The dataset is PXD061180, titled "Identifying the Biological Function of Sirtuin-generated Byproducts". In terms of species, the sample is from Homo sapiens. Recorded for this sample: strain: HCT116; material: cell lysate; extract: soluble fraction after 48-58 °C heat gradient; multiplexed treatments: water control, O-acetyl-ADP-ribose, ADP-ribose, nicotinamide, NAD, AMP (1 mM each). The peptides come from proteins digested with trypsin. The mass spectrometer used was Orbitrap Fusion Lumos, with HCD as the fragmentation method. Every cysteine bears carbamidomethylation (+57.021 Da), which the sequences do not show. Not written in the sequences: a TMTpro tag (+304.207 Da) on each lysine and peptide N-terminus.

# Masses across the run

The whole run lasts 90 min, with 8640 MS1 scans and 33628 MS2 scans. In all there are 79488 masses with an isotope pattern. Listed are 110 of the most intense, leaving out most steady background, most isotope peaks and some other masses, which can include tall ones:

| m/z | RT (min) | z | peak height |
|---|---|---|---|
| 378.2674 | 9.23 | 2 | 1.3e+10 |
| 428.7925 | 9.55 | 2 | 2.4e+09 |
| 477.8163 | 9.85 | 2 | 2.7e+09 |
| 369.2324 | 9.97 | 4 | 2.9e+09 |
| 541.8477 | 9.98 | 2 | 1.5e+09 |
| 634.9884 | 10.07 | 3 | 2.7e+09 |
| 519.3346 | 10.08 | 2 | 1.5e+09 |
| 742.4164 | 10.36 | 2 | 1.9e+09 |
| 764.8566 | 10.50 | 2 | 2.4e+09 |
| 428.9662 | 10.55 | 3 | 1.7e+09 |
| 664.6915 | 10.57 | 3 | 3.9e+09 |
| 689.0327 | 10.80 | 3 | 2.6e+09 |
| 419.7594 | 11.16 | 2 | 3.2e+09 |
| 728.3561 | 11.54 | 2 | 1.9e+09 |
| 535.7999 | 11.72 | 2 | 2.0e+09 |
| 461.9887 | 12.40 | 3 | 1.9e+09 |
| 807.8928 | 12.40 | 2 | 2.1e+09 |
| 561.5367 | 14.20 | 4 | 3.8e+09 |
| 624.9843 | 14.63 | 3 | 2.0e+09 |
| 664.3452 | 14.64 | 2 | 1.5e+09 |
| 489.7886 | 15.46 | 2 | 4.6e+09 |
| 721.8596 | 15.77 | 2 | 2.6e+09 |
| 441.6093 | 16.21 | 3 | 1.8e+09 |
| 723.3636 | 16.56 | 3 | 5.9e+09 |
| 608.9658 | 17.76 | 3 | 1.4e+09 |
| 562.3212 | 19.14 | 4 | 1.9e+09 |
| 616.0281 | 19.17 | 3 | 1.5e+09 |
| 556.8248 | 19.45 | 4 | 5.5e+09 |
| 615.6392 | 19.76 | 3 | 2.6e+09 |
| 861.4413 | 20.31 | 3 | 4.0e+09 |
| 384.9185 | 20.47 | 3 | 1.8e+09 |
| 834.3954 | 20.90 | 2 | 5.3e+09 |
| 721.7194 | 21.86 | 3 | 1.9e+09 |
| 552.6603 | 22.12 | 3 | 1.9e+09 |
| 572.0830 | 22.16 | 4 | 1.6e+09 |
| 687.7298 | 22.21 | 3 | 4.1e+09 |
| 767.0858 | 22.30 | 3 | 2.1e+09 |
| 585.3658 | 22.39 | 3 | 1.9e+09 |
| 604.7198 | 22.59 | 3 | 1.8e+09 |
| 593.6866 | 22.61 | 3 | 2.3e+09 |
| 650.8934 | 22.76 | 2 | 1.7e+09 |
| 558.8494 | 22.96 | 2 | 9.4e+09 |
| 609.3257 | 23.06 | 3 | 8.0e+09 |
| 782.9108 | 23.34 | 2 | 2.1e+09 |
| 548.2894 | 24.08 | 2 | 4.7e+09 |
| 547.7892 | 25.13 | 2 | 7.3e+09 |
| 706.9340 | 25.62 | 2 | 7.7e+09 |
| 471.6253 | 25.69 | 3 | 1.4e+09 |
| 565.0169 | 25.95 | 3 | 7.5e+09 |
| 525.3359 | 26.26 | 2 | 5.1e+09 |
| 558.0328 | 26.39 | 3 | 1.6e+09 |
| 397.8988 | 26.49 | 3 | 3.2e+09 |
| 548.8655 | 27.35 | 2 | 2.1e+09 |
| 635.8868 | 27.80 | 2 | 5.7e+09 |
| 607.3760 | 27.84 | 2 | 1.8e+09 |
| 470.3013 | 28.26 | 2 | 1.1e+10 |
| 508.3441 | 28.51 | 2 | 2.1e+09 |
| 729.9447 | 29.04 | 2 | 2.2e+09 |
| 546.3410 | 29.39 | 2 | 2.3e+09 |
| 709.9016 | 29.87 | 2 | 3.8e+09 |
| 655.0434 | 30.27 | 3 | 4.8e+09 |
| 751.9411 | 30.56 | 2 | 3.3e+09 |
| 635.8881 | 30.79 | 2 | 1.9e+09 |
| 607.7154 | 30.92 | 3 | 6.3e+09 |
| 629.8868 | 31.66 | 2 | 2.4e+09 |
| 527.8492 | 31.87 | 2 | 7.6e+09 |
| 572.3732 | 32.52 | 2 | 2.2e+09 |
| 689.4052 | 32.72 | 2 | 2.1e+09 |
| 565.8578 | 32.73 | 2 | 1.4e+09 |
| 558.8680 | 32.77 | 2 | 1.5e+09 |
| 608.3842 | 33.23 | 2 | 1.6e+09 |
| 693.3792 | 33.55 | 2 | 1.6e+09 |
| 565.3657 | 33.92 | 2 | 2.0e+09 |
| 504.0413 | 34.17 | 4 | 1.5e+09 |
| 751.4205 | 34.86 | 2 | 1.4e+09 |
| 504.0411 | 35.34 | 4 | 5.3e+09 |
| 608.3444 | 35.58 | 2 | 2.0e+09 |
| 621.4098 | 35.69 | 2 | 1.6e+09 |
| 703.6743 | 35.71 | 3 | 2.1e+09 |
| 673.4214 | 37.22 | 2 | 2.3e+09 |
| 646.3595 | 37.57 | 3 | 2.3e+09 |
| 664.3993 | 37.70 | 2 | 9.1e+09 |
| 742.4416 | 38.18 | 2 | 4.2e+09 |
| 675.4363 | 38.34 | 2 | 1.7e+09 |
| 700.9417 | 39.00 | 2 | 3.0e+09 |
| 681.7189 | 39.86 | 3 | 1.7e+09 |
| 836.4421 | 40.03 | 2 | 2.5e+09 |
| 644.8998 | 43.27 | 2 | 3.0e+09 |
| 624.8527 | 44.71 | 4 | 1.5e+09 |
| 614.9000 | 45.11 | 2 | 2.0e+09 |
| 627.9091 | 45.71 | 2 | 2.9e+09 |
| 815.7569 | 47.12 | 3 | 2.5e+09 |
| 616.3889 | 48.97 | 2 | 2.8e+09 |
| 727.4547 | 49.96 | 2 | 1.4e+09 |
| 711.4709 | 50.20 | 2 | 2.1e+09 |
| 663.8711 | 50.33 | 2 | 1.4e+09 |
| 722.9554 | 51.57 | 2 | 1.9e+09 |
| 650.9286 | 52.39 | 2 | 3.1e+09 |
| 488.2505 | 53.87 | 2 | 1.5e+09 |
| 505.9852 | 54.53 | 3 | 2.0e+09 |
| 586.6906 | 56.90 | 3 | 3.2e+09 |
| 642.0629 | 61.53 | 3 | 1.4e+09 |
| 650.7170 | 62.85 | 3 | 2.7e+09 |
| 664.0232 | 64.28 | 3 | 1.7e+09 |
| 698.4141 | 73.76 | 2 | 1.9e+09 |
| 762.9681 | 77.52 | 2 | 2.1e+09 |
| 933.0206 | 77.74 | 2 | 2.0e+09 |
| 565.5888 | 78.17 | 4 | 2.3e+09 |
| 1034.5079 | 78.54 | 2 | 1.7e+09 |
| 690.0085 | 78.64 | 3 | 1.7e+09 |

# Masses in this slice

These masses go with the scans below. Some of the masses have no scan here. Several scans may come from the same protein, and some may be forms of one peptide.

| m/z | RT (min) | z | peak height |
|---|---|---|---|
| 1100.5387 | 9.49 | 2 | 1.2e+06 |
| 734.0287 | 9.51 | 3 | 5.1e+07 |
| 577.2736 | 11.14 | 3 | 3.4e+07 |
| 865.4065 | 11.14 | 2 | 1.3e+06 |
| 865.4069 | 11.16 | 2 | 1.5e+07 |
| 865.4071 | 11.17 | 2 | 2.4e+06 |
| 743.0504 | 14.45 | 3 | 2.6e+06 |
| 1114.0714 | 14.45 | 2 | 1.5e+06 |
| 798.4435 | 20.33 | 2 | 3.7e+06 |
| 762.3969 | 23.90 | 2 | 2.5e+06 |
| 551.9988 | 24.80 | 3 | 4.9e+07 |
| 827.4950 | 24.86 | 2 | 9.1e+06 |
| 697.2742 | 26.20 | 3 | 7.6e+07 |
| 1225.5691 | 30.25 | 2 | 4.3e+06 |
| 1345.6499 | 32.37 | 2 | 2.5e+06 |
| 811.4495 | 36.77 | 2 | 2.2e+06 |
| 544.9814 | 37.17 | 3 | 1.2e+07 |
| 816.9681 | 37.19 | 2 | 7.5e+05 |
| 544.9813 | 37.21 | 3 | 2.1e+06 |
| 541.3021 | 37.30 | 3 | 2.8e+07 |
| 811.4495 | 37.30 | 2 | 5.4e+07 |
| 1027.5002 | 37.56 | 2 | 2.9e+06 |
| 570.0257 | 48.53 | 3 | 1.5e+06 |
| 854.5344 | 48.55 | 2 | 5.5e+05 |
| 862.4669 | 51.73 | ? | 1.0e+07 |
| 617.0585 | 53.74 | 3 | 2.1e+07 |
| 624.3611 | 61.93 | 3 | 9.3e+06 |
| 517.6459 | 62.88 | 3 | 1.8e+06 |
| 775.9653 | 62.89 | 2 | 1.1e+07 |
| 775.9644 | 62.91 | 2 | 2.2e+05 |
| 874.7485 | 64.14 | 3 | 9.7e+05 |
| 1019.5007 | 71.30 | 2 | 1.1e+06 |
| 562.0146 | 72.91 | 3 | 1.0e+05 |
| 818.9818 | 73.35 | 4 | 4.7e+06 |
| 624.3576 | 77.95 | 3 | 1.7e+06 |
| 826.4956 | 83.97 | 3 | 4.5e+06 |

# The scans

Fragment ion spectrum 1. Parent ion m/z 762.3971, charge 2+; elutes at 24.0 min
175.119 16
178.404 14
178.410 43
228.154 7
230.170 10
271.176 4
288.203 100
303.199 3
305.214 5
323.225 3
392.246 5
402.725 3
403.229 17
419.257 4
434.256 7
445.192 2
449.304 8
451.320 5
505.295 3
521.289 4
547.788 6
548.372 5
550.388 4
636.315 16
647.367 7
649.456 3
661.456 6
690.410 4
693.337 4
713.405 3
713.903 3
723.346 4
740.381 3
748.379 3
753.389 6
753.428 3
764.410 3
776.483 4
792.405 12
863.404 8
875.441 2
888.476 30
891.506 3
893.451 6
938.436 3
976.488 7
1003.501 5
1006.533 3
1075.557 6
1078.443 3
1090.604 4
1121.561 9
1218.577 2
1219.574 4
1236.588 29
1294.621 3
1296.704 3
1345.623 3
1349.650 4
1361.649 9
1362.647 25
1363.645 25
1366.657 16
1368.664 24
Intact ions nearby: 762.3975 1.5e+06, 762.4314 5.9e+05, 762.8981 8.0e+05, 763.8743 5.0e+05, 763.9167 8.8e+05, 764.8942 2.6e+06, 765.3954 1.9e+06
Marked peaks: 175.119 = y1 +R, 288.203 = y2 +I, 403.229 = y3 +D, 888.476 = y8, 1003.501 = y9 +D, 392.246 = b1 +S, 521.289 = b2 +E, 636.315 = b3 +D, 693.337 = b4 +G, 792.405 = b5 +V, 893.451 = b6 +T, 1006.533 = b7 +L, 1121.561 = b8 +D, 1236.588 = b9 +D, 271.176 = y2-NH3, 875.441 = b6-H2O, 1218.577 = b9-H2O, 764.410 = a5, 753.389 = precursor-H2O++, 445.192 = internal TLDD, 305.214 = tag ion
Peptide matches:
- SEDGVTLDDIR | very strong, 99%

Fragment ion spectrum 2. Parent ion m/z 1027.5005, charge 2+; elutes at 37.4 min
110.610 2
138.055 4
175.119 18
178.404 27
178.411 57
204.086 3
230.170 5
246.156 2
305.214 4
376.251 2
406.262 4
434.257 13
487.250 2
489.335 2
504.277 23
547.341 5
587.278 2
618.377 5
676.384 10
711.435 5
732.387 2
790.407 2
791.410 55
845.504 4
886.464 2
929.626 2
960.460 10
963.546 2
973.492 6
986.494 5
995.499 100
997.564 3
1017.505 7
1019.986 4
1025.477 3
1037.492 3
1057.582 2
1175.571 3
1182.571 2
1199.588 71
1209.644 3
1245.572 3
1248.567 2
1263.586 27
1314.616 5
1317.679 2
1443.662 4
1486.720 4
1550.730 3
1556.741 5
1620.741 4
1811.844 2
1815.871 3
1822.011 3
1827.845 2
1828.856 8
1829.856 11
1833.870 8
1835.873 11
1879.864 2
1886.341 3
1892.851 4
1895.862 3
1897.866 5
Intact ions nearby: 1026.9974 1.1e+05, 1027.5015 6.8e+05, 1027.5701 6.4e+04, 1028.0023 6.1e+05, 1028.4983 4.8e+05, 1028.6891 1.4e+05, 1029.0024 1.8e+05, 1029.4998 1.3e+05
Marked peaks: 175.119 = y1 +R, 504.277 = y4 +TLD, 732.387 = y6 +LD, 1037.492 = y9 +SAM[Oxidation], 1263.586 = y11 +PE, 1620.741 = y14 +LED, 434.257 = b1 +E, 547.341 = b2 +L, 676.384 = b3 +E, 791.410 = b4 +D, 1017.505 = b6 +PE, 1175.571 = b8 +SA, 1550.730 = b11 +M[Oxidation]LD, 1879.864 = b14 +TLD, 487.250 = y4-NH3, 886.464 = y8-CH4SO, 973.492 = y9-CH4SO, 1199.588 = y11-CH4SO, 1245.572 = y11-H2O, 1314.616 = y12-CH4SO, 1443.662 = y13-CH4SO, 1556.741 = y14-CH4SO, 1486.720 = b11-CH4SO, 1815.871 = b14-CH4SO, 406.262 = a1, 995.499 = precursor-CH4SO++, 305.214 = tag ion
Peptide matches:
- ELEDPESAM[Oxidation]LDTLDR | very strong, 99%

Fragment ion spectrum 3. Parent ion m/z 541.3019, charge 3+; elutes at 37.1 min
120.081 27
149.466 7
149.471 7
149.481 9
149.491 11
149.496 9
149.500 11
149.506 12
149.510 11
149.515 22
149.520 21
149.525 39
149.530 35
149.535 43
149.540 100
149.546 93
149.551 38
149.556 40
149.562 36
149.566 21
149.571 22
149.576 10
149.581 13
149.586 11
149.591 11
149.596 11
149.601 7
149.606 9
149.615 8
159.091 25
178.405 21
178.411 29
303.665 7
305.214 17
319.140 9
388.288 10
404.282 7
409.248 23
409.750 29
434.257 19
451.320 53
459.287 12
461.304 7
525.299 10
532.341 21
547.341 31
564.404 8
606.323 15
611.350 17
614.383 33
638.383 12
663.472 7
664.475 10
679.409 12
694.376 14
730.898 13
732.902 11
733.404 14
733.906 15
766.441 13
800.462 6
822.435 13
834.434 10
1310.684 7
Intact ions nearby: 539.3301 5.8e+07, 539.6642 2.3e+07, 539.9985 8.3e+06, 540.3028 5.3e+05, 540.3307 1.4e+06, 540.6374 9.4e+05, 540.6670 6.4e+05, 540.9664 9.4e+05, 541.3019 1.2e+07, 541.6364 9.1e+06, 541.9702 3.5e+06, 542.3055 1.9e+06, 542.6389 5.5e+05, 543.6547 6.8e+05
Marked peaks: 451.320 = y1 +K, 614.383 = y2 +Y, 800.462 = y3 +W, 434.257 = b1 +E, 547.341 = b2 +L, 694.376 = b3 +M[Oxidation], 822.435 = b4 +Q, 159.091 = imm(W), 305.214 = tag ion
Peptide matches:
- ELM[Oxidation]QWYK | very strong, 99%

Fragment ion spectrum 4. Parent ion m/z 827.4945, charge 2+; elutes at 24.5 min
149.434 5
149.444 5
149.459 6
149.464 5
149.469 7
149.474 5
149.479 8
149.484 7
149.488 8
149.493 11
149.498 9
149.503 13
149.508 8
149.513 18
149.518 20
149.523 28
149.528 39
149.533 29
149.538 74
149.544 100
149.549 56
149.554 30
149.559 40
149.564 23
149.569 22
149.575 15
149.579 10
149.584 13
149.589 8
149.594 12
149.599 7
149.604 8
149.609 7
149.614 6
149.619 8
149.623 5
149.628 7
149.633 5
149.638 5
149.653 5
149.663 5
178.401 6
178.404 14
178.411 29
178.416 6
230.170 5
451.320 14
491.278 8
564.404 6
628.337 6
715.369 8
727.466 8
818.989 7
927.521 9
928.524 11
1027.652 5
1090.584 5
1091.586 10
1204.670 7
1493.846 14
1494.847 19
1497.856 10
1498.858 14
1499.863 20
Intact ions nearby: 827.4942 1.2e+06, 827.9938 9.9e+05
Marked peaks: 451.320 = y1 +K, 564.404 = y2 +L, 727.466 = y3 +Y, 491.278 = b2 +GE, 628.337 = b3 +H, 715.369 = b4 +S, 927.521 = b6 +IV, 1090.584 = b7 +Y
Peptide matches:
- GEHSIVYLK | strong, 85%

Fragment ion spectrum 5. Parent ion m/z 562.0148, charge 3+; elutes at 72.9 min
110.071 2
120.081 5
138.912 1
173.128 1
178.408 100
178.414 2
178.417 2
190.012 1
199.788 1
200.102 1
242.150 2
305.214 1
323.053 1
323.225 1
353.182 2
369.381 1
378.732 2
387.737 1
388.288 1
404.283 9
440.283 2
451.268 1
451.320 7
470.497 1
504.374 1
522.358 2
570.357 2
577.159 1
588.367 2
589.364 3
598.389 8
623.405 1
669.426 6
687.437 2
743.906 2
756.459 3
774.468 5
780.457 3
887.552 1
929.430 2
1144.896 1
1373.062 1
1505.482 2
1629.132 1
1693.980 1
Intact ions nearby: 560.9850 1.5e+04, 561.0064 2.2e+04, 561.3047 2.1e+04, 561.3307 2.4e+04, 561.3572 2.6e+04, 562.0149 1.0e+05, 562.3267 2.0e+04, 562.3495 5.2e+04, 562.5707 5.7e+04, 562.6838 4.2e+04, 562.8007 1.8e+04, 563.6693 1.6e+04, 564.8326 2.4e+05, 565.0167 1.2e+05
Marked peaks: 451.320 = y1 +K, 598.389 = y2 +F, 669.426 = y3 +A, 404.283 = b1 +V, 588.367 = b3 +PS, 687.437 = b4 +V, 774.468 = b5 +S, 887.552 = b6 +L, 780.457 = y4-NH3, 570.357 = b3-H2O, 756.459 = b5-H2O, 120.081 = imm(F), 305.214 = tag ion
Peptide matches:
- VPSVSLQAFK | very strong, 99%

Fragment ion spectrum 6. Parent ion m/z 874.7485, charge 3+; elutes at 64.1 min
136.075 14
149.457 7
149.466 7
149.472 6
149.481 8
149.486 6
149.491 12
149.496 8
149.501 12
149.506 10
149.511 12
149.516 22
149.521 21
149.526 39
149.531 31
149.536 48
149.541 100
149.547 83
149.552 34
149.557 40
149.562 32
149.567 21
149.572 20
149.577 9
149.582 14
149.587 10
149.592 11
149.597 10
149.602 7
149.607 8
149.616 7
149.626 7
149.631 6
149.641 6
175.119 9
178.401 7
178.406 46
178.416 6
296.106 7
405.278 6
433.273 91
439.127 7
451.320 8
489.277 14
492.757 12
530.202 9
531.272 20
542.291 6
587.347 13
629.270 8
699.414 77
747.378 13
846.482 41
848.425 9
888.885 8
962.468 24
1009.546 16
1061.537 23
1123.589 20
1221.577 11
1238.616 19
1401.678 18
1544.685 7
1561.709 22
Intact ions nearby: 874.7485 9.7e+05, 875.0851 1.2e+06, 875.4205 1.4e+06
Marked peaks: 175.119 = y1 +R, 489.277 = y4 +SNI, 699.414 = y6 +PI, 846.482 = y7 +F, 1009.546 = y8 +Y, 1123.589 = y9 +N, 1238.616 = y10 +D, 1401.678 = y11 +Y, 1561.709 = y12 +C, 433.273 = b1 +Q, 587.347 = b3 +PG, 747.378 = b4 +C, 848.425 = b5 +T, 962.468 = b6 +N, 1061.537 = b7 +V, 1221.577 = b8 +C, 1544.685 = y12-NH3, 405.278 = a1, 439.127 = internal CYD, 530.202 = internal PGCTN, 629.270 = internal PGCTNV, 136.075 = imm(Y)
Peptide matches:
- QPGCTNVCYDNYFPISNIR | very strong, 99%

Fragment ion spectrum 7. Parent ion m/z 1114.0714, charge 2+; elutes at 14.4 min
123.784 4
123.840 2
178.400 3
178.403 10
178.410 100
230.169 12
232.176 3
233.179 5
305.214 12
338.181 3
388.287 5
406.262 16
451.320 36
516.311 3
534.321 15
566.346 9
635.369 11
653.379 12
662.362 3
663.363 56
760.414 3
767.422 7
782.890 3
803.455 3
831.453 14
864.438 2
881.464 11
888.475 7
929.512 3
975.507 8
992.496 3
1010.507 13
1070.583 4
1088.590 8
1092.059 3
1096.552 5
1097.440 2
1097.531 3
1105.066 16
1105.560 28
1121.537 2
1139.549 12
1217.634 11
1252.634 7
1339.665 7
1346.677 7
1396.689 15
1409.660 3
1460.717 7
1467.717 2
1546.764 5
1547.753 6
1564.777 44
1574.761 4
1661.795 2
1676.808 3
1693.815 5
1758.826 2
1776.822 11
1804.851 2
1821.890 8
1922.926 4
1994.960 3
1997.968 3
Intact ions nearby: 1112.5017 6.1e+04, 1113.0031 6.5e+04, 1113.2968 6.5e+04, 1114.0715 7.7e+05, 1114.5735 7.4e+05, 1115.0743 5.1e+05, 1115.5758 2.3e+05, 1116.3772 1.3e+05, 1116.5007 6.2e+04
Marked peaks: 451.320 = y1 +K, 566.346 = y2 +D, 653.379 = y3 +S, 767.422 = y4 +N, 881.464 = y5 +N, 1010.507 = y6 +E, 1139.549 = y7 +E, 1252.634 = y8 +L, 1339.665 = y9 +S, 1396.689 = y10 +G, 1467.717 = y11 +A, 1564.777 = y12 +P, 782.890 = y12++, 1693.815 = y13 +E, 1821.890 = y14 +Q, 406.262 = b1 +T, 534.321 = b2 +Q, 663.363 = b3 +E, 760.414 = b4 +P, 831.453 = b5 +A, 888.475 = b6 +G, 975.507 = b7 +S, 1088.590 = b8 +L, 1217.634 = b9 +E, 1346.677 = b10 +E, 1460.717 = b11 +N, 1574.761 = b12 +N, 1661.795 = b13 +S, 1776.822 = b14 +D, 864.438 = y5-NH3, 992.496 = y6-H2O, 1121.537 = y7-H2O, 1546.764 = y12-H2O, 1547.753 = y12-NH3, 1804.851 = y14-NH3, 516.311 = b2-H2O, 1070.583 = b8-H2O, 635.369 = a3, 803.455 = a5, 1105.066 = precursor-H2O++, 1105.560 = precursor-NH3++, 305.214 = tag ion
Peptide matches:
- TQEPAGSLEENNSDK | very strong, 99%

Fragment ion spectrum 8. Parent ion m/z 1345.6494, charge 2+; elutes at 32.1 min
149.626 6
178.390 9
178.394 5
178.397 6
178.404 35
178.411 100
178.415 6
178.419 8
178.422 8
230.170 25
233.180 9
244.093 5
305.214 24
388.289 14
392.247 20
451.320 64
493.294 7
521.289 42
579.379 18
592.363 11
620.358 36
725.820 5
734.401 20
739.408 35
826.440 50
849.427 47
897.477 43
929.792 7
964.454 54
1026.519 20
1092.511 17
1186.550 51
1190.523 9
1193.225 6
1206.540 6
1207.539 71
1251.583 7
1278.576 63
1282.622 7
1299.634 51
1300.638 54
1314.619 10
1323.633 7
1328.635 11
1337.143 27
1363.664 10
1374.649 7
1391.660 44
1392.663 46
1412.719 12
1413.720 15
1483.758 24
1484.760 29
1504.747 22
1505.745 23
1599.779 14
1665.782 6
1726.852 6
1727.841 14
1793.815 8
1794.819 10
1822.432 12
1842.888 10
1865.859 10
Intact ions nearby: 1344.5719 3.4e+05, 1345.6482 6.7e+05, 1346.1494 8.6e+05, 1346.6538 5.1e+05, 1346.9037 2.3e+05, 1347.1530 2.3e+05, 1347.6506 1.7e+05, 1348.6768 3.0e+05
Marked peaks: 451.320 = y1 +K, 579.379 = y2 +Q, 739.408 = y3 +C, 826.440 = y4 +S, 897.477 = y5 +A, 1026.519 = y6 +E, 1186.550 = y7 +C, 1299.634 = y8 +L, 1412.719 = y9 +I, 1483.758 = y10 +A, 1726.852 = y12 +QD, 392.247 = b1 +S, 521.289 = b2 +E, 620.358 = b3 +V, 734.401 = b4 +N, 849.427 = b5 +D, 964.454 = b6 +D, 1092.511 = b7 +Q, 1207.539 = b8 +D, 1278.576 = b9 +A, 1391.660 = b10 +I, 1504.747 = b11 +L, 1793.815 = b13 +CE, 1190.523 = b8-NH3, 493.294 = a2, 592.363 = a3, 1363.664 = a10, 1337.143 = precursor-NH3++, 244.093 = internal DQ, 305.214 = tag ion, 1300.638 = y8 isotope, 1392.663 = b10 isotope, 1413.720 = y9 isotope, 1484.760 = y10 isotope, 1505.745 = b11 isotope, 1794.819 = b13 isotope
Peptide matches:
- SEVNDDQDAILCEASCQK | very strong, 99%

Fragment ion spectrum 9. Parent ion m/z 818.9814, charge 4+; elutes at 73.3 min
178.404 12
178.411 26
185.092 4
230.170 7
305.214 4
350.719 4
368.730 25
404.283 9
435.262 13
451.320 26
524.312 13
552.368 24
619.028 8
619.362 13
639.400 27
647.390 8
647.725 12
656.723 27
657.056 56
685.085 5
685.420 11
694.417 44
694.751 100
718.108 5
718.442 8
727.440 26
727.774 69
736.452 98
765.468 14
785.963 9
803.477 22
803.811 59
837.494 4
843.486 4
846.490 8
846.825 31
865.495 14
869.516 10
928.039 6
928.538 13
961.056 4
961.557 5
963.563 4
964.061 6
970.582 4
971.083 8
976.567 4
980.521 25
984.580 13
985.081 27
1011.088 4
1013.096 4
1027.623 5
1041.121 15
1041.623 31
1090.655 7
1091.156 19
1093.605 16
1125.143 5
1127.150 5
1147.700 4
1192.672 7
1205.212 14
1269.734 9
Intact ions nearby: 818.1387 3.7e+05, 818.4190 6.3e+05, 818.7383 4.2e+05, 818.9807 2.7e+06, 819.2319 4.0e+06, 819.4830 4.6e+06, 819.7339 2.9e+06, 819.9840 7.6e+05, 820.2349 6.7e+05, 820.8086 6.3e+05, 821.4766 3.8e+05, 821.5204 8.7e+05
Marked peaks: 451.320 = y1 +K, 552.368 = y2 +T, 639.400 = y3 +S, 736.452 = y4 +P, 368.730 = y4++, 865.495 = y5 +E, 980.521 = y6 +D, 1093.605 = y7 +L, 1192.672 = y8 +V, 404.283 = b1 +V, 869.516 = b5, 435.262 = b5++, 785.963 = b9++, 524.312 = b9+++, 928.039 = b12++ +NLG, 619.028 = b12+++, 984.580 = b13++ +L, 656.723 = b13+++, 1041.121 = b14++ +L, 694.417 = b14+++, 1090.655 = b15++ +V, 727.440 = b15+++, 803.477 = b17+++ +LD, 846.490 = b18+++ +E, 718.442 = y4-H2O, 843.486 = y13-NH3++, 185.092 = internal PS, 305.214 = tag ion, 619.362 = b12+++ isotope, 657.056 = b13+++ isotope, 694.751 = b14+++ isotope, 803.811 = b17+++ isotope, 985.081 = b13++ isotope, 1041.623 = b14++ isotope
Peptide matches:
- VPRPDGKPDNLGLLVLDEPSTK | very strong, 99%

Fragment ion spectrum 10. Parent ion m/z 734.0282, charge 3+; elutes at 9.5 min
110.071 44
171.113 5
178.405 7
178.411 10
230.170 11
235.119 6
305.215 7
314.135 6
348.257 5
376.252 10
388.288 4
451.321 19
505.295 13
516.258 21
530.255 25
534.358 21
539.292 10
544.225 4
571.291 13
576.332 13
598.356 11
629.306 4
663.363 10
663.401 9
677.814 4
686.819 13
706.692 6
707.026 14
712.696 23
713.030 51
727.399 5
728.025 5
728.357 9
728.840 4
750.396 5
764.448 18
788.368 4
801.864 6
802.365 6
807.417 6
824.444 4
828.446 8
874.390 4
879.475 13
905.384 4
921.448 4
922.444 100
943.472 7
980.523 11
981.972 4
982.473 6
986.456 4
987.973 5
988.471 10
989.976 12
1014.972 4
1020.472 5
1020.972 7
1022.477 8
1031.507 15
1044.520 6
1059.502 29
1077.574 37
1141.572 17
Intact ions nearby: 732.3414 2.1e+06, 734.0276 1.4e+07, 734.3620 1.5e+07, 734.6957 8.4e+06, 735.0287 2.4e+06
Marked peaks: 451.321 = y1 +K, 598.356 = y2 +M[Oxidation], 727.399 = y3 +E, 828.446 = y4 +T, 943.472 = y5 +D, 1044.520 = y6 +T, 1141.572 = y7 +P, 571.291 = y7++, 376.252 = b1 +A, 505.295 = b2 +E, 576.332 = b3 +A, 663.363 = b4 +S, 750.396 = b5 +S, 807.417 = b6 +G, 922.444 = b7 +D, 1059.502 = b8 +H, 530.255 = b8++, 629.306 = b10++ +PT, 686.819 = b11++ +D, 801.864 = b13++ +TE, 534.358 = y2-CH4SO, 663.401 = y3-CH4SO, 764.448 = y4-CH4SO, 879.475 = y5-CH4SO, 980.523 = y6-CH4SO, 1077.574 = y7-CH4SO, 539.292 = y7-CH4SO++, 677.814 = b11-H2O++, 348.257 = a1, 1031.507 = a8, 712.696 = precursor-CH4SO+++, 728.025 = precursor-H2O+++, 728.357 = precursor-NH3+++, 235.119 = internal HP, 314.135 = internal PTD, 544.225 = internal PTDTE, 110.071 = imm(H), 305.215 = tag ion, 713.030 = precursor-CH4SO+++ isotope, 802.365 = b13++ isotope
Peptide matches:
- AEASSGDHPTDTEM[Oxidation]K | very strong, 99%

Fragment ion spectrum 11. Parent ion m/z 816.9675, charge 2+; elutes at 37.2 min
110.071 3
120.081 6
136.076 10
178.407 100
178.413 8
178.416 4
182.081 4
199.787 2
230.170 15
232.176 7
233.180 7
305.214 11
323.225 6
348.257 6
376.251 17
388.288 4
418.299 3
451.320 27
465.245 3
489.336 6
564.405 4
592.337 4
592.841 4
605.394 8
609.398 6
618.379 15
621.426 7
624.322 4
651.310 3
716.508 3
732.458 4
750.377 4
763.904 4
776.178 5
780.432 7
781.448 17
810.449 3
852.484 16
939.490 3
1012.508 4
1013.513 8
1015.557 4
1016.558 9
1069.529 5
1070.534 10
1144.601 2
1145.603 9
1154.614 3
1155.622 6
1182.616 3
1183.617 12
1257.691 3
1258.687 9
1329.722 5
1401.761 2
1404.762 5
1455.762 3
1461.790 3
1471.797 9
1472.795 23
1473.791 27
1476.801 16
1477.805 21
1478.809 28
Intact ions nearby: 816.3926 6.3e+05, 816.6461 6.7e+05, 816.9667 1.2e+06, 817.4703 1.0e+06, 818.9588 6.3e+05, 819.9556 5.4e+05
Marked peaks: 451.320 = y1 +K, 564.405 = y2 +I, 621.426 = y3 +G, 1015.557 = y6 +YAC, 1144.601 = y7 +E, 1257.691 = y8 +L, 376.251 = b1 +A, 489.336 = b2 +L, 618.379 = b3 +E, 781.448 = b4 +Y, 852.484 = b5 +A, 1012.508 = b6 +C, 1069.529 = b7 +G, 1182.616 = b8 +I, 348.257 = a1, 1154.614 = a8, 136.076 = imm(Y), 305.214 = tag ion
Peptide matches:
- ALEYACGIK | very strong, 99%

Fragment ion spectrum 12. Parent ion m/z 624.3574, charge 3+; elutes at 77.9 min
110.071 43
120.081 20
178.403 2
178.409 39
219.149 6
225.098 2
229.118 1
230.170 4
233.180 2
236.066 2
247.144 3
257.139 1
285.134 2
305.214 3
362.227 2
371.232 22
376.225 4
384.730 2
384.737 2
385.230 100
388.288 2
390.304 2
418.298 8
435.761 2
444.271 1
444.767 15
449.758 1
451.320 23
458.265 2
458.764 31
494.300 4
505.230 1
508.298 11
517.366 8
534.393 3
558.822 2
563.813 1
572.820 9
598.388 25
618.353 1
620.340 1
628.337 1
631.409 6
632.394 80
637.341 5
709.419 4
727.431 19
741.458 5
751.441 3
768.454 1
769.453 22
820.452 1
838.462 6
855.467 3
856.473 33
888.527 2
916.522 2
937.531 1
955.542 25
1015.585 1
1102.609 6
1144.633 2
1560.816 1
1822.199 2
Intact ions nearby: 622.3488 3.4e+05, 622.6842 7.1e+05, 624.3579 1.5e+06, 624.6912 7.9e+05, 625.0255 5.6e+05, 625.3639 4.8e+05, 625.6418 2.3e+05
Marked peaks: 451.320 = y1 +K, 598.388 = y2 +F, 727.431 = y3 +E, 856.473 = y4 +E, 955.542 = y5 +V, 1102.609 = y6 +F, 620.340 = y7++ +H, 418.298 = b1 +L, 517.366 = b2 +V, 632.394 = b3 +S[Formyl], 769.453 = b4 +H, 385.230 = b4++, 916.522 = b5 +F, 458.764 = b5++, 1015.585 = b6 +V, 508.298 = b6++, 1144.633 = b7 +E, 572.820 = b7++, 637.341 = b8++ +E, 709.419 = y3-H2O, 838.462 = y4-H2O, 937.531 = y5-H2O, 751.441 = b4-H2O, 376.225 = b4-H2O++, 449.758 = b5-H2O++, 563.813 = b7-H2O++, 628.337 = b8-H2O++, 390.304 = a1, 741.458 = a4, 888.527 = a5, 618.353 = precursor-H2O+++, 219.149 = internal FV-CO, 229.118 = internal VE, 247.144 = internal FV, 257.139 = internal HF-CO, 285.134 = internal HF, 505.230 = internal FVEE, 110.071 = imm(H), 120.081 = imm(F), 305.214 = tag ion
Peptide matches:
- LVS[Formyl]HFVEEFK | strong, 90%

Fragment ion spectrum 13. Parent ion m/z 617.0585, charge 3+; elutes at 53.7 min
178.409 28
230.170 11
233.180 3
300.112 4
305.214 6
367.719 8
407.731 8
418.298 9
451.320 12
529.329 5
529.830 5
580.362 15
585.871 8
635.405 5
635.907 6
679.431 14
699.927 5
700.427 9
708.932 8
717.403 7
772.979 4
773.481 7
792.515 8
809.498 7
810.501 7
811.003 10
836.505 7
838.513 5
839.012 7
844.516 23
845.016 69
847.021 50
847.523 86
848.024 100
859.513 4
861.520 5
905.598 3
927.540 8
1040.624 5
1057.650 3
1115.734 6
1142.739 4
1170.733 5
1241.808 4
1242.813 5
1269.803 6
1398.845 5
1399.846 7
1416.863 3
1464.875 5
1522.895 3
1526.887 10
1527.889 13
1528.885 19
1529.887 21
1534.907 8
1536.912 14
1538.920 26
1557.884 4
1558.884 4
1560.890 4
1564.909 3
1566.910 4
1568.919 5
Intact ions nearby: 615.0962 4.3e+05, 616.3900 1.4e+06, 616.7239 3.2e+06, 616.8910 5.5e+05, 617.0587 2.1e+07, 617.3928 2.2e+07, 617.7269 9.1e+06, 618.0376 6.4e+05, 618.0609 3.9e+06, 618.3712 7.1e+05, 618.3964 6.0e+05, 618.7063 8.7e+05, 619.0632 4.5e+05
Marked peaks: 451.320 = y1 +K, 580.362 = y2 +E, 679.431 = y3 +V, 792.515 = y4 +I, 905.598 = y5 +L, 1115.734 = y7 +PL, 418.298 = b1 +I, 367.719 = b3++ +CR, 1057.650 = b6 +PLL, 529.329 = b6++, 1170.733 = b7 +I, 585.871 = b7++, 1269.803 = b8 +V, 635.405 = b8++, 1398.845 = b9 +E, 699.927 = b9++, 717.403 = b3-NH3, 407.731 = b4-NH3++, 927.540 = b5-NH3, 1040.624 = b6-NH3, 1142.739 = a7, 1241.808 = a8, 305.214 = tag ion, 529.830 = b6++ isotope, 635.907 = b8++ isotope, 1242.813 = a8 isotope, 1399.846 = b9 isotope
Peptide matches:
- ICRPLLIVEK | very strong, 99%

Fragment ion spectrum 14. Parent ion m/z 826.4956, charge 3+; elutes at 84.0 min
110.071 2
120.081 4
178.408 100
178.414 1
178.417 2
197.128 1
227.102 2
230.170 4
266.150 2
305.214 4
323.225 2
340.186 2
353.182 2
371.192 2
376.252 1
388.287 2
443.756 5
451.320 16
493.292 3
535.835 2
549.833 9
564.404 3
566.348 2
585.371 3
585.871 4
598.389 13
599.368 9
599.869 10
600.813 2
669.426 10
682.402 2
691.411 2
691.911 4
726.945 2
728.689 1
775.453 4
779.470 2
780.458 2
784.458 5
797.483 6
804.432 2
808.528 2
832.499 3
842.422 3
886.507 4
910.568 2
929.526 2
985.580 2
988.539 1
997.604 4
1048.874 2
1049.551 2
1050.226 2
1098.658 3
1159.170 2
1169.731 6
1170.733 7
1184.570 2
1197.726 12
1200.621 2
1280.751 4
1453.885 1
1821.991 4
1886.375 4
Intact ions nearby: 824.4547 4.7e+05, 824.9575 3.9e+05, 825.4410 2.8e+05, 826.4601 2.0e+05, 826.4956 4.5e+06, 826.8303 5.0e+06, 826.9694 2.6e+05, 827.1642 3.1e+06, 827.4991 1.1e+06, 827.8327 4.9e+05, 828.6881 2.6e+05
Against scan 5, the neutral mass is about 793.44 Da heavier. Recurring here: scan 5's y1, y2 and y3. Moved by the same mass: scan 5's b1 to 1197.726 (b8 here).
Marked peaks: 451.320 = y1 +K, 598.389 = y2 +F, 669.426 = y3 +A, 797.483 = y4 +Q, 910.568 = y5 +L, 997.604 = y6 +S, 1280.751 = y9 +PSV, 886.507 = b5, 443.756 = b5++, 985.580 = b6 +V, 493.292 = b6++, 1098.658 = b7 +L, 549.833 = b7++, 1197.726 = b8 +V, 599.368 = b8++, 691.411 = b10++ +PS, 784.458 = b12++ +VS, 779.470 = y4-H2O, 780.458 = y4-NH3, 682.402 = b10-H2O++, 775.453 = b12-H2O++, 1169.731 = a8, 371.192 = internal PSVS, 120.081 = imm(F), 305.214 = tag ion, 599.869 = b8++ isotope, 691.911 = b10++ isotope, 1170.733 = a8 isotope
Peptide matches:
- NRPVDVLVPSVSLQAFK | very strong, 99%

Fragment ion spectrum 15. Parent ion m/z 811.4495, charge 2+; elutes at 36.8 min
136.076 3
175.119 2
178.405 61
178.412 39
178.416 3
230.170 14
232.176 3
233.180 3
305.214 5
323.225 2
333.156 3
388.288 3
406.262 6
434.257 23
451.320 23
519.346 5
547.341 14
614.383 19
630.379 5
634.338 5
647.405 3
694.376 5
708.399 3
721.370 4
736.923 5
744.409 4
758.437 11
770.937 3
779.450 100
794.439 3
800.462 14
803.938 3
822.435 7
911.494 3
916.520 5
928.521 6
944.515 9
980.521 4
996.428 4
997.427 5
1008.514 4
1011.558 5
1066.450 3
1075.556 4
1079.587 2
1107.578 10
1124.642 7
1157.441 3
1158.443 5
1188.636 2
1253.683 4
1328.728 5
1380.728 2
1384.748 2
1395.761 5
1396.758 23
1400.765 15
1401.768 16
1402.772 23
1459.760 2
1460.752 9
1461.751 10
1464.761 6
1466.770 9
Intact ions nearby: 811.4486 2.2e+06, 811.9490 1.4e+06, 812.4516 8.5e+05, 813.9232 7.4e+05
Same neutral mass as scan 3, at another charge and at about the same time. Recurring here: scan 3's b1, b2, b3, b4, y1, y2 and y3.
Marked peaks: 451.320 = y1 +K, 614.383 = y2 +Y, 800.462 = y3 +W, 928.521 = y4 +Q, 1075.556 = y5 +M[Oxidation], 1188.636 = y6 +L, 434.257 = b1 +E, 547.341 = b2 +L, 694.376 = b3 +M[Oxidation], 822.435 = b4 +Q, 1008.514 = b5 +W, 911.494 = y4-NH3, 1011.558 = y5-CH4SO, 1124.642 = y6-CH4SO, 630.379 = b3-CH4SO, 758.437 = b4-CH4SO, 944.515 = b5-CH4SO, 1107.578 = b6-CH4SO, 406.262 = a1, 519.346 = a2, 794.439 = a4, 980.521 = a5, 779.450 = precursor-CH4SO++, 136.076 = imm(Y), 305.214 = tag ion
Peptide matches:
- ELM[Oxidation]QWYK | very strong, 99%

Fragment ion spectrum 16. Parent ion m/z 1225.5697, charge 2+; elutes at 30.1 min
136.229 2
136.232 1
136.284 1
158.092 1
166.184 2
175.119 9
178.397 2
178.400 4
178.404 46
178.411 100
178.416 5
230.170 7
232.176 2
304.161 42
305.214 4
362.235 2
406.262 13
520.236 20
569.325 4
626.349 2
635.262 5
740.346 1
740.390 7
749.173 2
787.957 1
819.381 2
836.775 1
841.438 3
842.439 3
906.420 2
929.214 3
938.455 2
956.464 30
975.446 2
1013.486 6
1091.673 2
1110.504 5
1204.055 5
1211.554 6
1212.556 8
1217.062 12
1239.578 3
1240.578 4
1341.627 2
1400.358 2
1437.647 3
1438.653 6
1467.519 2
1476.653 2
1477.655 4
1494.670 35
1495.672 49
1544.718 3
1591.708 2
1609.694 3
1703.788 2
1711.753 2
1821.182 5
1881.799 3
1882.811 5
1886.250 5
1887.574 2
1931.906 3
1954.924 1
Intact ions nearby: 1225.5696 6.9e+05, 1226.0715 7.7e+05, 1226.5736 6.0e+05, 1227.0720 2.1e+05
Marked peaks: 175.119 = y1 +R, 304.161 = y2 +E, 520.236 = y4 +TD, 635.262 = y5 +D, 819.381 = y7 +AI, 906.420 = y8 +S, 1110.504 = y10 +GF, 1211.554 = y11 +T, 1437.647 = y13 +PE, 1494.670 = y14 +G, 1609.694 = y15 +D, 1881.799 = y18 +GNT, 406.262 = b1 +T, 569.325 = b2 +Y, 626.349 = b3 +G, 740.390 = b4 +N, 841.438 = b5 +T, 956.464 = b6 +D, 1013.486 = b7 +G, 1239.578 = b9 +PE, 1544.718 = b12 +TGF, 158.092 = y1-NH3, 1476.653 = y14-H2O, 1477.655 = y14-NH3, 938.455 = b6-H2O, 1217.062 = precursor-NH3++, 305.214 = tag ion, 1212.556 = y11 isotope, 1240.578 = b9 isotope, 1495.672 = y14 isotope, 1882.811 = y18 isotope
Peptide matches:
- TYGNTDGPETGFSAIDTDER | very strong, 99%

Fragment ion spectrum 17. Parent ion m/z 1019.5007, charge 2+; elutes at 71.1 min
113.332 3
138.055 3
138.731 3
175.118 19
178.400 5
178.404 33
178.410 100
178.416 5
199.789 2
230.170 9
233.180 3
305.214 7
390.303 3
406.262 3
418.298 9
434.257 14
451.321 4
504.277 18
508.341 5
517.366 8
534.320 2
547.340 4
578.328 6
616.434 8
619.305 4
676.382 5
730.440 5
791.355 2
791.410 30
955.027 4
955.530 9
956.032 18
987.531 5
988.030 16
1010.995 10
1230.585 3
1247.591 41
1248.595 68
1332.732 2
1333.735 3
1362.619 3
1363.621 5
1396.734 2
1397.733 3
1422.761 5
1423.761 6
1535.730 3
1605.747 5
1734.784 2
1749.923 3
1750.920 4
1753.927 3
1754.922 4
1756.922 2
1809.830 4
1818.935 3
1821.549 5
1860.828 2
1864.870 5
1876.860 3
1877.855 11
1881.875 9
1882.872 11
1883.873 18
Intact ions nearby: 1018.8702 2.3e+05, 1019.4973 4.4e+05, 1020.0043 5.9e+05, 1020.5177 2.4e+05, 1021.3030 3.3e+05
Relative to scan 2, the neutral mass is about 16.00 Da lighter. Recurring here: scan 2's b1, b2, b3, b4, y1 and y4. Shifted by that mass: scan 2's y11 to 1247.591.
Marked peaks: 175.118 = y1 +R, 504.277 = y4 +TLD, 619.305 = y5 +D, 1247.591 = y11, 1362.619 = y12 +D, 434.257 = b1 +E, 547.340 = b2 +L, 676.382 = b3 +E, 791.410 = b4 +D, 406.262 = a1, 1010.995 = precursor-NH3++, 305.214 = tag ion, 1363.621 = y12 isotope
Peptide matches:
- ELEDPESAMLDTLDR | very strong, 99%

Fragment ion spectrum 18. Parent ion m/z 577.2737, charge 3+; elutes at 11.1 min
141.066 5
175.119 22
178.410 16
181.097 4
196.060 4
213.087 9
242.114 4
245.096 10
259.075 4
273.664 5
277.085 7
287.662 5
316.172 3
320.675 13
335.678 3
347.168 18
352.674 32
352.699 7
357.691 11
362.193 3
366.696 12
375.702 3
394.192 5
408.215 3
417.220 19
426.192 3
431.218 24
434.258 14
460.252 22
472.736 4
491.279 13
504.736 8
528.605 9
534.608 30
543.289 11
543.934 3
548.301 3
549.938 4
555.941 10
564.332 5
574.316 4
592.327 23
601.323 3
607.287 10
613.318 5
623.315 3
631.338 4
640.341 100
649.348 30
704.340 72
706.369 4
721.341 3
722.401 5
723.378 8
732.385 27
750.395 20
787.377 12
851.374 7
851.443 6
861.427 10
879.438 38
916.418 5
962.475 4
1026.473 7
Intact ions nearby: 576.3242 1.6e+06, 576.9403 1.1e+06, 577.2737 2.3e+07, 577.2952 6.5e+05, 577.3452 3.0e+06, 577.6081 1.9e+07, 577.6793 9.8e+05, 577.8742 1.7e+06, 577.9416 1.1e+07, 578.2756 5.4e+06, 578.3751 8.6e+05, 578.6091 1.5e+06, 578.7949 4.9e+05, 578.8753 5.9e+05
Marked peaks: 175.119 = y1 +R, 347.168 = y3 +GD, 460.252 = y4 +I, 607.287 = y5 +M[Oxidation], 704.340 = y6 +P, 352.674 = y6++, 851.374 = y7 +M[Oxidation], 426.192 = y7++, 434.258 = b1 +E, 491.279 = b2 +G, 592.327 = b3 +T, 649.348 = b4 +G, 750.395 = b5 +T, 879.438 = b6 +E, 1026.473 = b7 +M[Oxidation], 543.289 = y5-CH4SO, 640.341 = y6-CH4SO, 320.675 = y6-CH4SO++, 787.377 = y7-CH4SO, 394.192 = y7-CH4SO++, 916.418 = y8-CH4SO, 574.316 = b3-H2O, 631.338 = b4-H2O, 732.385 = b5-H2O, 861.427 = b6-H2O, 962.475 = b7-CH4SO, 564.332 = a3, 722.401 = a5, 851.443 = a6, 555.941 = precursor-CH4SO+++, 245.096 = internal M[Oxidation]P, 259.075 = internal EM[Oxidation]-H2O, 277.085 = internal EM[Oxidation]
Peptide matches:
- EGTGTEM[Oxidation]PM[Oxidation]IGDR | very strong, 99%

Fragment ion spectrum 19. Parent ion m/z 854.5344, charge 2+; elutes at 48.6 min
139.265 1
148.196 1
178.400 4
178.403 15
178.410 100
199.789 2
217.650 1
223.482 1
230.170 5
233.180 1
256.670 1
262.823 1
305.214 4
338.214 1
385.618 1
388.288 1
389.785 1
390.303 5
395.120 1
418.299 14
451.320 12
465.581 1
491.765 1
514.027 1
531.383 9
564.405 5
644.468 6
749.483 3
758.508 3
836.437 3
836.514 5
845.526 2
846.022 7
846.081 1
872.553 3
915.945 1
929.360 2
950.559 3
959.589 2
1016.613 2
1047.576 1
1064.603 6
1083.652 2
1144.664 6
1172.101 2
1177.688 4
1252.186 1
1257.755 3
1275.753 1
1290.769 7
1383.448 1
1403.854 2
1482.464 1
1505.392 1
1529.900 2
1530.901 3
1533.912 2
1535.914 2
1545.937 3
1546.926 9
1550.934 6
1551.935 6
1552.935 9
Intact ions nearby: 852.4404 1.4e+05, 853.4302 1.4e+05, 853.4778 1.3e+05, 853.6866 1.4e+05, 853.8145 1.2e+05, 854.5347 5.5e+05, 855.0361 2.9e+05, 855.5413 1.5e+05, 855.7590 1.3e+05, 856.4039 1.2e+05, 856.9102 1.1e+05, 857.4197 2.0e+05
Marked peaks: 451.320 = y1 +K, 564.405 = y2 +I, 749.483 = y4 +GQ, 836.514 = y5 +S, 950.559 = y6 +N, 1064.603 = y7 +N, 1177.688 = y8 +L, 1290.769 = y9 +L, 418.299 = b1 +I, 531.383 = b2 +L, 644.468 = b3 +L, 758.508 = b4 +N, 872.553 = b5 +N, 959.589 = b6 +S, 1016.613 = b7 +G, 1144.664 = b8 +Q, 1257.755 = b9 +I, 1047.576 = y7-NH3, 390.303 = a1, 845.526 = precursor-H2O++, 846.022 = precursor-NH3++, 305.214 = tag ion
Peptide matches:
- ILLNNSGQIK | very strong, 99%

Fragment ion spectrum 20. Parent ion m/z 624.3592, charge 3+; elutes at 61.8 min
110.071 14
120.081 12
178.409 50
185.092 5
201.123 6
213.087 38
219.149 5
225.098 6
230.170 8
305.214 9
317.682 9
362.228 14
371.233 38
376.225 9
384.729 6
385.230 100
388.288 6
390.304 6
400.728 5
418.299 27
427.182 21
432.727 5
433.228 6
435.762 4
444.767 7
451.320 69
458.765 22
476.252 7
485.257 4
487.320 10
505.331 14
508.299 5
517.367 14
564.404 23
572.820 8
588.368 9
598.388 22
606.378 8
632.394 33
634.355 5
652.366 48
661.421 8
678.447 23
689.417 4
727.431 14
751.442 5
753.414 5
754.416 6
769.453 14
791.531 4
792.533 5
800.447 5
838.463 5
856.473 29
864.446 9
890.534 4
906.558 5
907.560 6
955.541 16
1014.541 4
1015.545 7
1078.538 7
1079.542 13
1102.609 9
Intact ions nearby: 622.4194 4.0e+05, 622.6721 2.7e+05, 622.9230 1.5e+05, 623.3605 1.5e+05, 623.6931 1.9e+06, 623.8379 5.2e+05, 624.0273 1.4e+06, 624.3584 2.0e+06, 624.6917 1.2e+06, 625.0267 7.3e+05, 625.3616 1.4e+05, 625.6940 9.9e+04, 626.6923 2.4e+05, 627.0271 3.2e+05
The same precursor as scan 12, but 16 min earlier. Shared peaks include scan 12's b6++, b7++, y1, y2, y3, y4, y5 and y6.
Marked peaks: 451.320 = y1 +K, 598.388 = y2 +F, 727.431 = y3 +E, 856.473 = y4 +E, 955.541 = y5 +V, 1102.609 = y6 +F, 485.257 = y9+++ +VS[Formyl]H, 418.299 = b1 +L, 517.367 = b2 +V, 632.394 = b3 +S[Formyl], 769.453 = b4 +H, 385.230 = b4++, 458.765 = b5++ +F, 508.299 = b6++ +V, 572.820 = b7++ +E, 838.463 = y4-H2O, 751.442 = b4-H2O, 376.225 = b4-H2O++, 390.304 = a1, 110.071 = imm(H), 120.081 = imm(F), 305.214 = tag ion
Peptide matches:
- LVS[Formyl]HFVEEFK | strong, 90%

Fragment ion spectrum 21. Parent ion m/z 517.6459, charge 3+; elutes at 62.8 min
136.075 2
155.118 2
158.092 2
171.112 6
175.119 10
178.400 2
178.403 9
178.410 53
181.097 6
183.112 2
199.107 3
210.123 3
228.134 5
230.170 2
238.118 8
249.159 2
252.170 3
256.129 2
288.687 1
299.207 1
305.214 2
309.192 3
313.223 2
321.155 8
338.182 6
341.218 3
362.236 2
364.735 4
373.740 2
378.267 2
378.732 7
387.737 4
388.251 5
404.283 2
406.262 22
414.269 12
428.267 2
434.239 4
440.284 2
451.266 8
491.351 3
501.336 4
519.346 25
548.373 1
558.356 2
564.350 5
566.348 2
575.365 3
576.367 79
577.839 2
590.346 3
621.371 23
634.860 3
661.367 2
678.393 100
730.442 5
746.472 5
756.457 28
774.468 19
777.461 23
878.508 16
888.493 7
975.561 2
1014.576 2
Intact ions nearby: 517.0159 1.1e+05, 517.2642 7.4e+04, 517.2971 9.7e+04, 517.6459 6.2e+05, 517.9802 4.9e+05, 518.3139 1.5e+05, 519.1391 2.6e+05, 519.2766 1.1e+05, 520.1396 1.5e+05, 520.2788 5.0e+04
Marked peaks: 175.119 = y1 +R, 338.182 = y2 +Y, 451.266 = y3 +L, 564.350 = y4 +L, 621.371 = y5 +G, 678.393 = y6 +G, 777.461 = y7 +V, 878.508 = y8 +T, 975.561 = y9 +P, 406.262 = b1 +T, 519.346 = b2 +L, 576.367 = b3 +G, 774.468 = b5 +PT, 158.092 = y1-NH3, 321.155 = y2-NH3, 434.239 = y3-NH3, 661.367 = y6-NH3, 1014.576 = y10-H2O, 501.336 = b2-H2O, 558.356 = b3-H2O, 756.457 = b5-H2O, 378.267 = a1, 491.351 = a2, 548.373 = a3, 746.472 = a5, 171.112 = internal LG, 181.097 = internal PT-H2O, 199.107 = internal PT, 228.134 = internal GGL, 238.118 = internal GPT-H2O, 256.129 = internal GPT, 341.218 = internal GGLL, 136.075 = imm(Y), 305.214 = tag ion
Peptide matches:
- TLGPTVGGLLYR | very strong, 99%

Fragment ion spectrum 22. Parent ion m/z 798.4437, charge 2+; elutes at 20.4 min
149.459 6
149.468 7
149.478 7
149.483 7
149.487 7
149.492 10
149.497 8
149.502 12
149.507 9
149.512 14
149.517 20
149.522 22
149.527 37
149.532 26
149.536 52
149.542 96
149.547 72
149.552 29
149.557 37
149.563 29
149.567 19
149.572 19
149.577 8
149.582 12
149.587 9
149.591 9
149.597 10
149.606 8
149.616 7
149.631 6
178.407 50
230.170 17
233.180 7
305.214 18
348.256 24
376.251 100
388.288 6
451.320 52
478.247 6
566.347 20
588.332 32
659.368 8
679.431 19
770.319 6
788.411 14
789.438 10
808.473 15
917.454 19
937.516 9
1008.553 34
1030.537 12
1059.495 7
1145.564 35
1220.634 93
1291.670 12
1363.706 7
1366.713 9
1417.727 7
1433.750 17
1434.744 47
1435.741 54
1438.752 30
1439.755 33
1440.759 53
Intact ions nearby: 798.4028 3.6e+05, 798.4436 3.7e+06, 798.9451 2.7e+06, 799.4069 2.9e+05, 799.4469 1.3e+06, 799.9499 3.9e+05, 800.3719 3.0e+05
Marked peaks: 451.320 = y1 +K, 566.347 = y2 +D, 679.431 = y3 +L, 808.473 = y4 +E, 937.516 = y5 +E, 1008.553 = y6 +A, 1220.634 = y8 +PD, 376.251 = b1 +A, 588.332 = b3 +PD, 659.368 = b4 +A, 788.411 = b5 +E, 917.454 = b6 +E, 1030.537 = b7 +L, 1145.564 = b8 +D, 348.256 = a1, 789.438 = precursor-H2O++, 305.214 = tag ion
Peptide matches:
- APDAEELDK | very strong, 99%

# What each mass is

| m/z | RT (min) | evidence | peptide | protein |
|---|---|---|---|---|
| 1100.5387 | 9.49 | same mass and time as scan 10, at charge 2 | AEASSGDHPTDTEM[Oxidation]K | FKBP4 |
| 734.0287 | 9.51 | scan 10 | AEASSGDHPTDTEM[Oxidation]K | FKBP4 |
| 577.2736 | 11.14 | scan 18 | EGTGTEM[Oxidation]PM[Oxidation]IGDR | FKBP4 |
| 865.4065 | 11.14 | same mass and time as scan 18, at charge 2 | EGTGTEM[Oxidation]PM[Oxidation]IGDR | FKBP4 |
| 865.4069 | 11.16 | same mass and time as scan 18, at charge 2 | EGTGTEM[Oxidation]PM[Oxidation]IGDR | FKBP4 |
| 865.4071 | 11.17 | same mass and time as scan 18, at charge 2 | EGTGTEM[Oxidation]PM[Oxidation]IGDR | FKBP4 |
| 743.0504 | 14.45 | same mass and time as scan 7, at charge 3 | TQEPAGSLEENNSDK | CDK12 |
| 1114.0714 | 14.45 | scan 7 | TQEPAGSLEENNSDK | CDK12 |
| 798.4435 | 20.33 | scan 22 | APDAEELDK | CPA4 |
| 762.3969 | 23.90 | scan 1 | SEDGVTLDDIR | PPP5C |
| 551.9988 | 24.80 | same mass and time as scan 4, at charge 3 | GEHSIVYLK | FKBP4 |
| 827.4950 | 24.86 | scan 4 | GEHSIVYLK | FKBP4 |
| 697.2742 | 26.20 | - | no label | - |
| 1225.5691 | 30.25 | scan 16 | TYGNTDGPETGFSAIDTDER | CDK12 |
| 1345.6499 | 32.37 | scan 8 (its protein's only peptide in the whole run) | SEVNDDQDAILCEASCQK | PYGO2 (rests on one peptide) |
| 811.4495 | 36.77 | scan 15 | ELM[Oxidation]QWYK | PPP5C |
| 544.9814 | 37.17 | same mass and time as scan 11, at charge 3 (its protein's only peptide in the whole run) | ALEYACGIK | LHPP (rests on one peptide) |
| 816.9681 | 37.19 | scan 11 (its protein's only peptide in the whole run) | ALEYACGIK | LHPP (rests on one peptide) |
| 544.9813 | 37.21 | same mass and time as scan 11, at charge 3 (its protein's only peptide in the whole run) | ALEYACGIK | LHPP (rests on one peptide) |
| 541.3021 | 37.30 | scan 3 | ELM[Oxidation]QWYK | PPP5C |
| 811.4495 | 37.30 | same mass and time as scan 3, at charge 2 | ELM[Oxidation]QWYK | PPP5C |
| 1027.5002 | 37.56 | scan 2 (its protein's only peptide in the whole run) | ELEDPESAM[Oxidation]LDTLDR | SPATS2 (rests on one peptide) |
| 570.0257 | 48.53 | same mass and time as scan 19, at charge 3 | ILLNNSGQIK | CDK12 |
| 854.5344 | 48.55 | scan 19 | ILLNNSGQIK | CDK12 |
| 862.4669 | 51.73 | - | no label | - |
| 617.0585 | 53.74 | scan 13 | ICRPLLIVEK | POLR2B |
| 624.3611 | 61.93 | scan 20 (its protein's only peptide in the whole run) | LVS[Formyl]HFVEEFK | HSPA1L (rests on one peptide) |
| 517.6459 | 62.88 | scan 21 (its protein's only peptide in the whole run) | TLGPTVGGLLYR | SLC67A1 (rests on one peptide) |
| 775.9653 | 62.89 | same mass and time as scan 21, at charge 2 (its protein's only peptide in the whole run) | TLGPTVGGLLYR | SLC67A1 (rests on one peptide) |
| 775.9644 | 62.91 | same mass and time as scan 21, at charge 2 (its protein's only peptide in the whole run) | TLGPTVGGLLYR | SLC67A1 (rests on one peptide) |
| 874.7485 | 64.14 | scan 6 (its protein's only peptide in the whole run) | QPGCTNVCYDNYFPISNIR | GJB3 (rests on one peptide) |
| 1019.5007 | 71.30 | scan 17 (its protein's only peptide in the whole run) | ELEDPESAMLDTLDR | SPATS2 (rests on one peptide) |
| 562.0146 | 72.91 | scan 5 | VPSVSLQAFK | CPA4 |
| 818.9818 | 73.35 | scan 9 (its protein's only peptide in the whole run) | VPRPDGKPDNLGLLVLDEPSTK | IFT46 (rests on one peptide) |
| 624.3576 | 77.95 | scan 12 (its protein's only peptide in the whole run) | LVS[Formyl]HFVEEFK | HSPA1L (rests on one peptide) |
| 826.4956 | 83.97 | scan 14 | NRPVDVLVPSVSLQAFK | CPA4 |

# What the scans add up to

- Scans 1, 3 and 15: 2 peptides of Serine/threonine-protein phosphatase 5 (PPP5C, P53041). These scans cover residues 193-199 and 357-367 of its 499 residues.
- Scans 4, 10 and 18: 3 peptides of Peptidyl-prolyl cis-trans isomerase FKBP4 (FKBP4, Q02790). These scans cover residues 40-52, 214-222 and 427-441 of its 459 residues.
- Scans 5, 14 and 22: 3 peptides of Carboxypeptidase A4 (CPA4, Q9UI42). These scans cover residues 61-77 and 325-333 of its 421 residues.
- Scans 7, 16 and 19: 3 peptides of Cyclin-dependent kinase 12 (CDK12, Q9NYV4). These scans cover residues 865-874, 1220-1234 and 1337-1356 of its 1490 residues.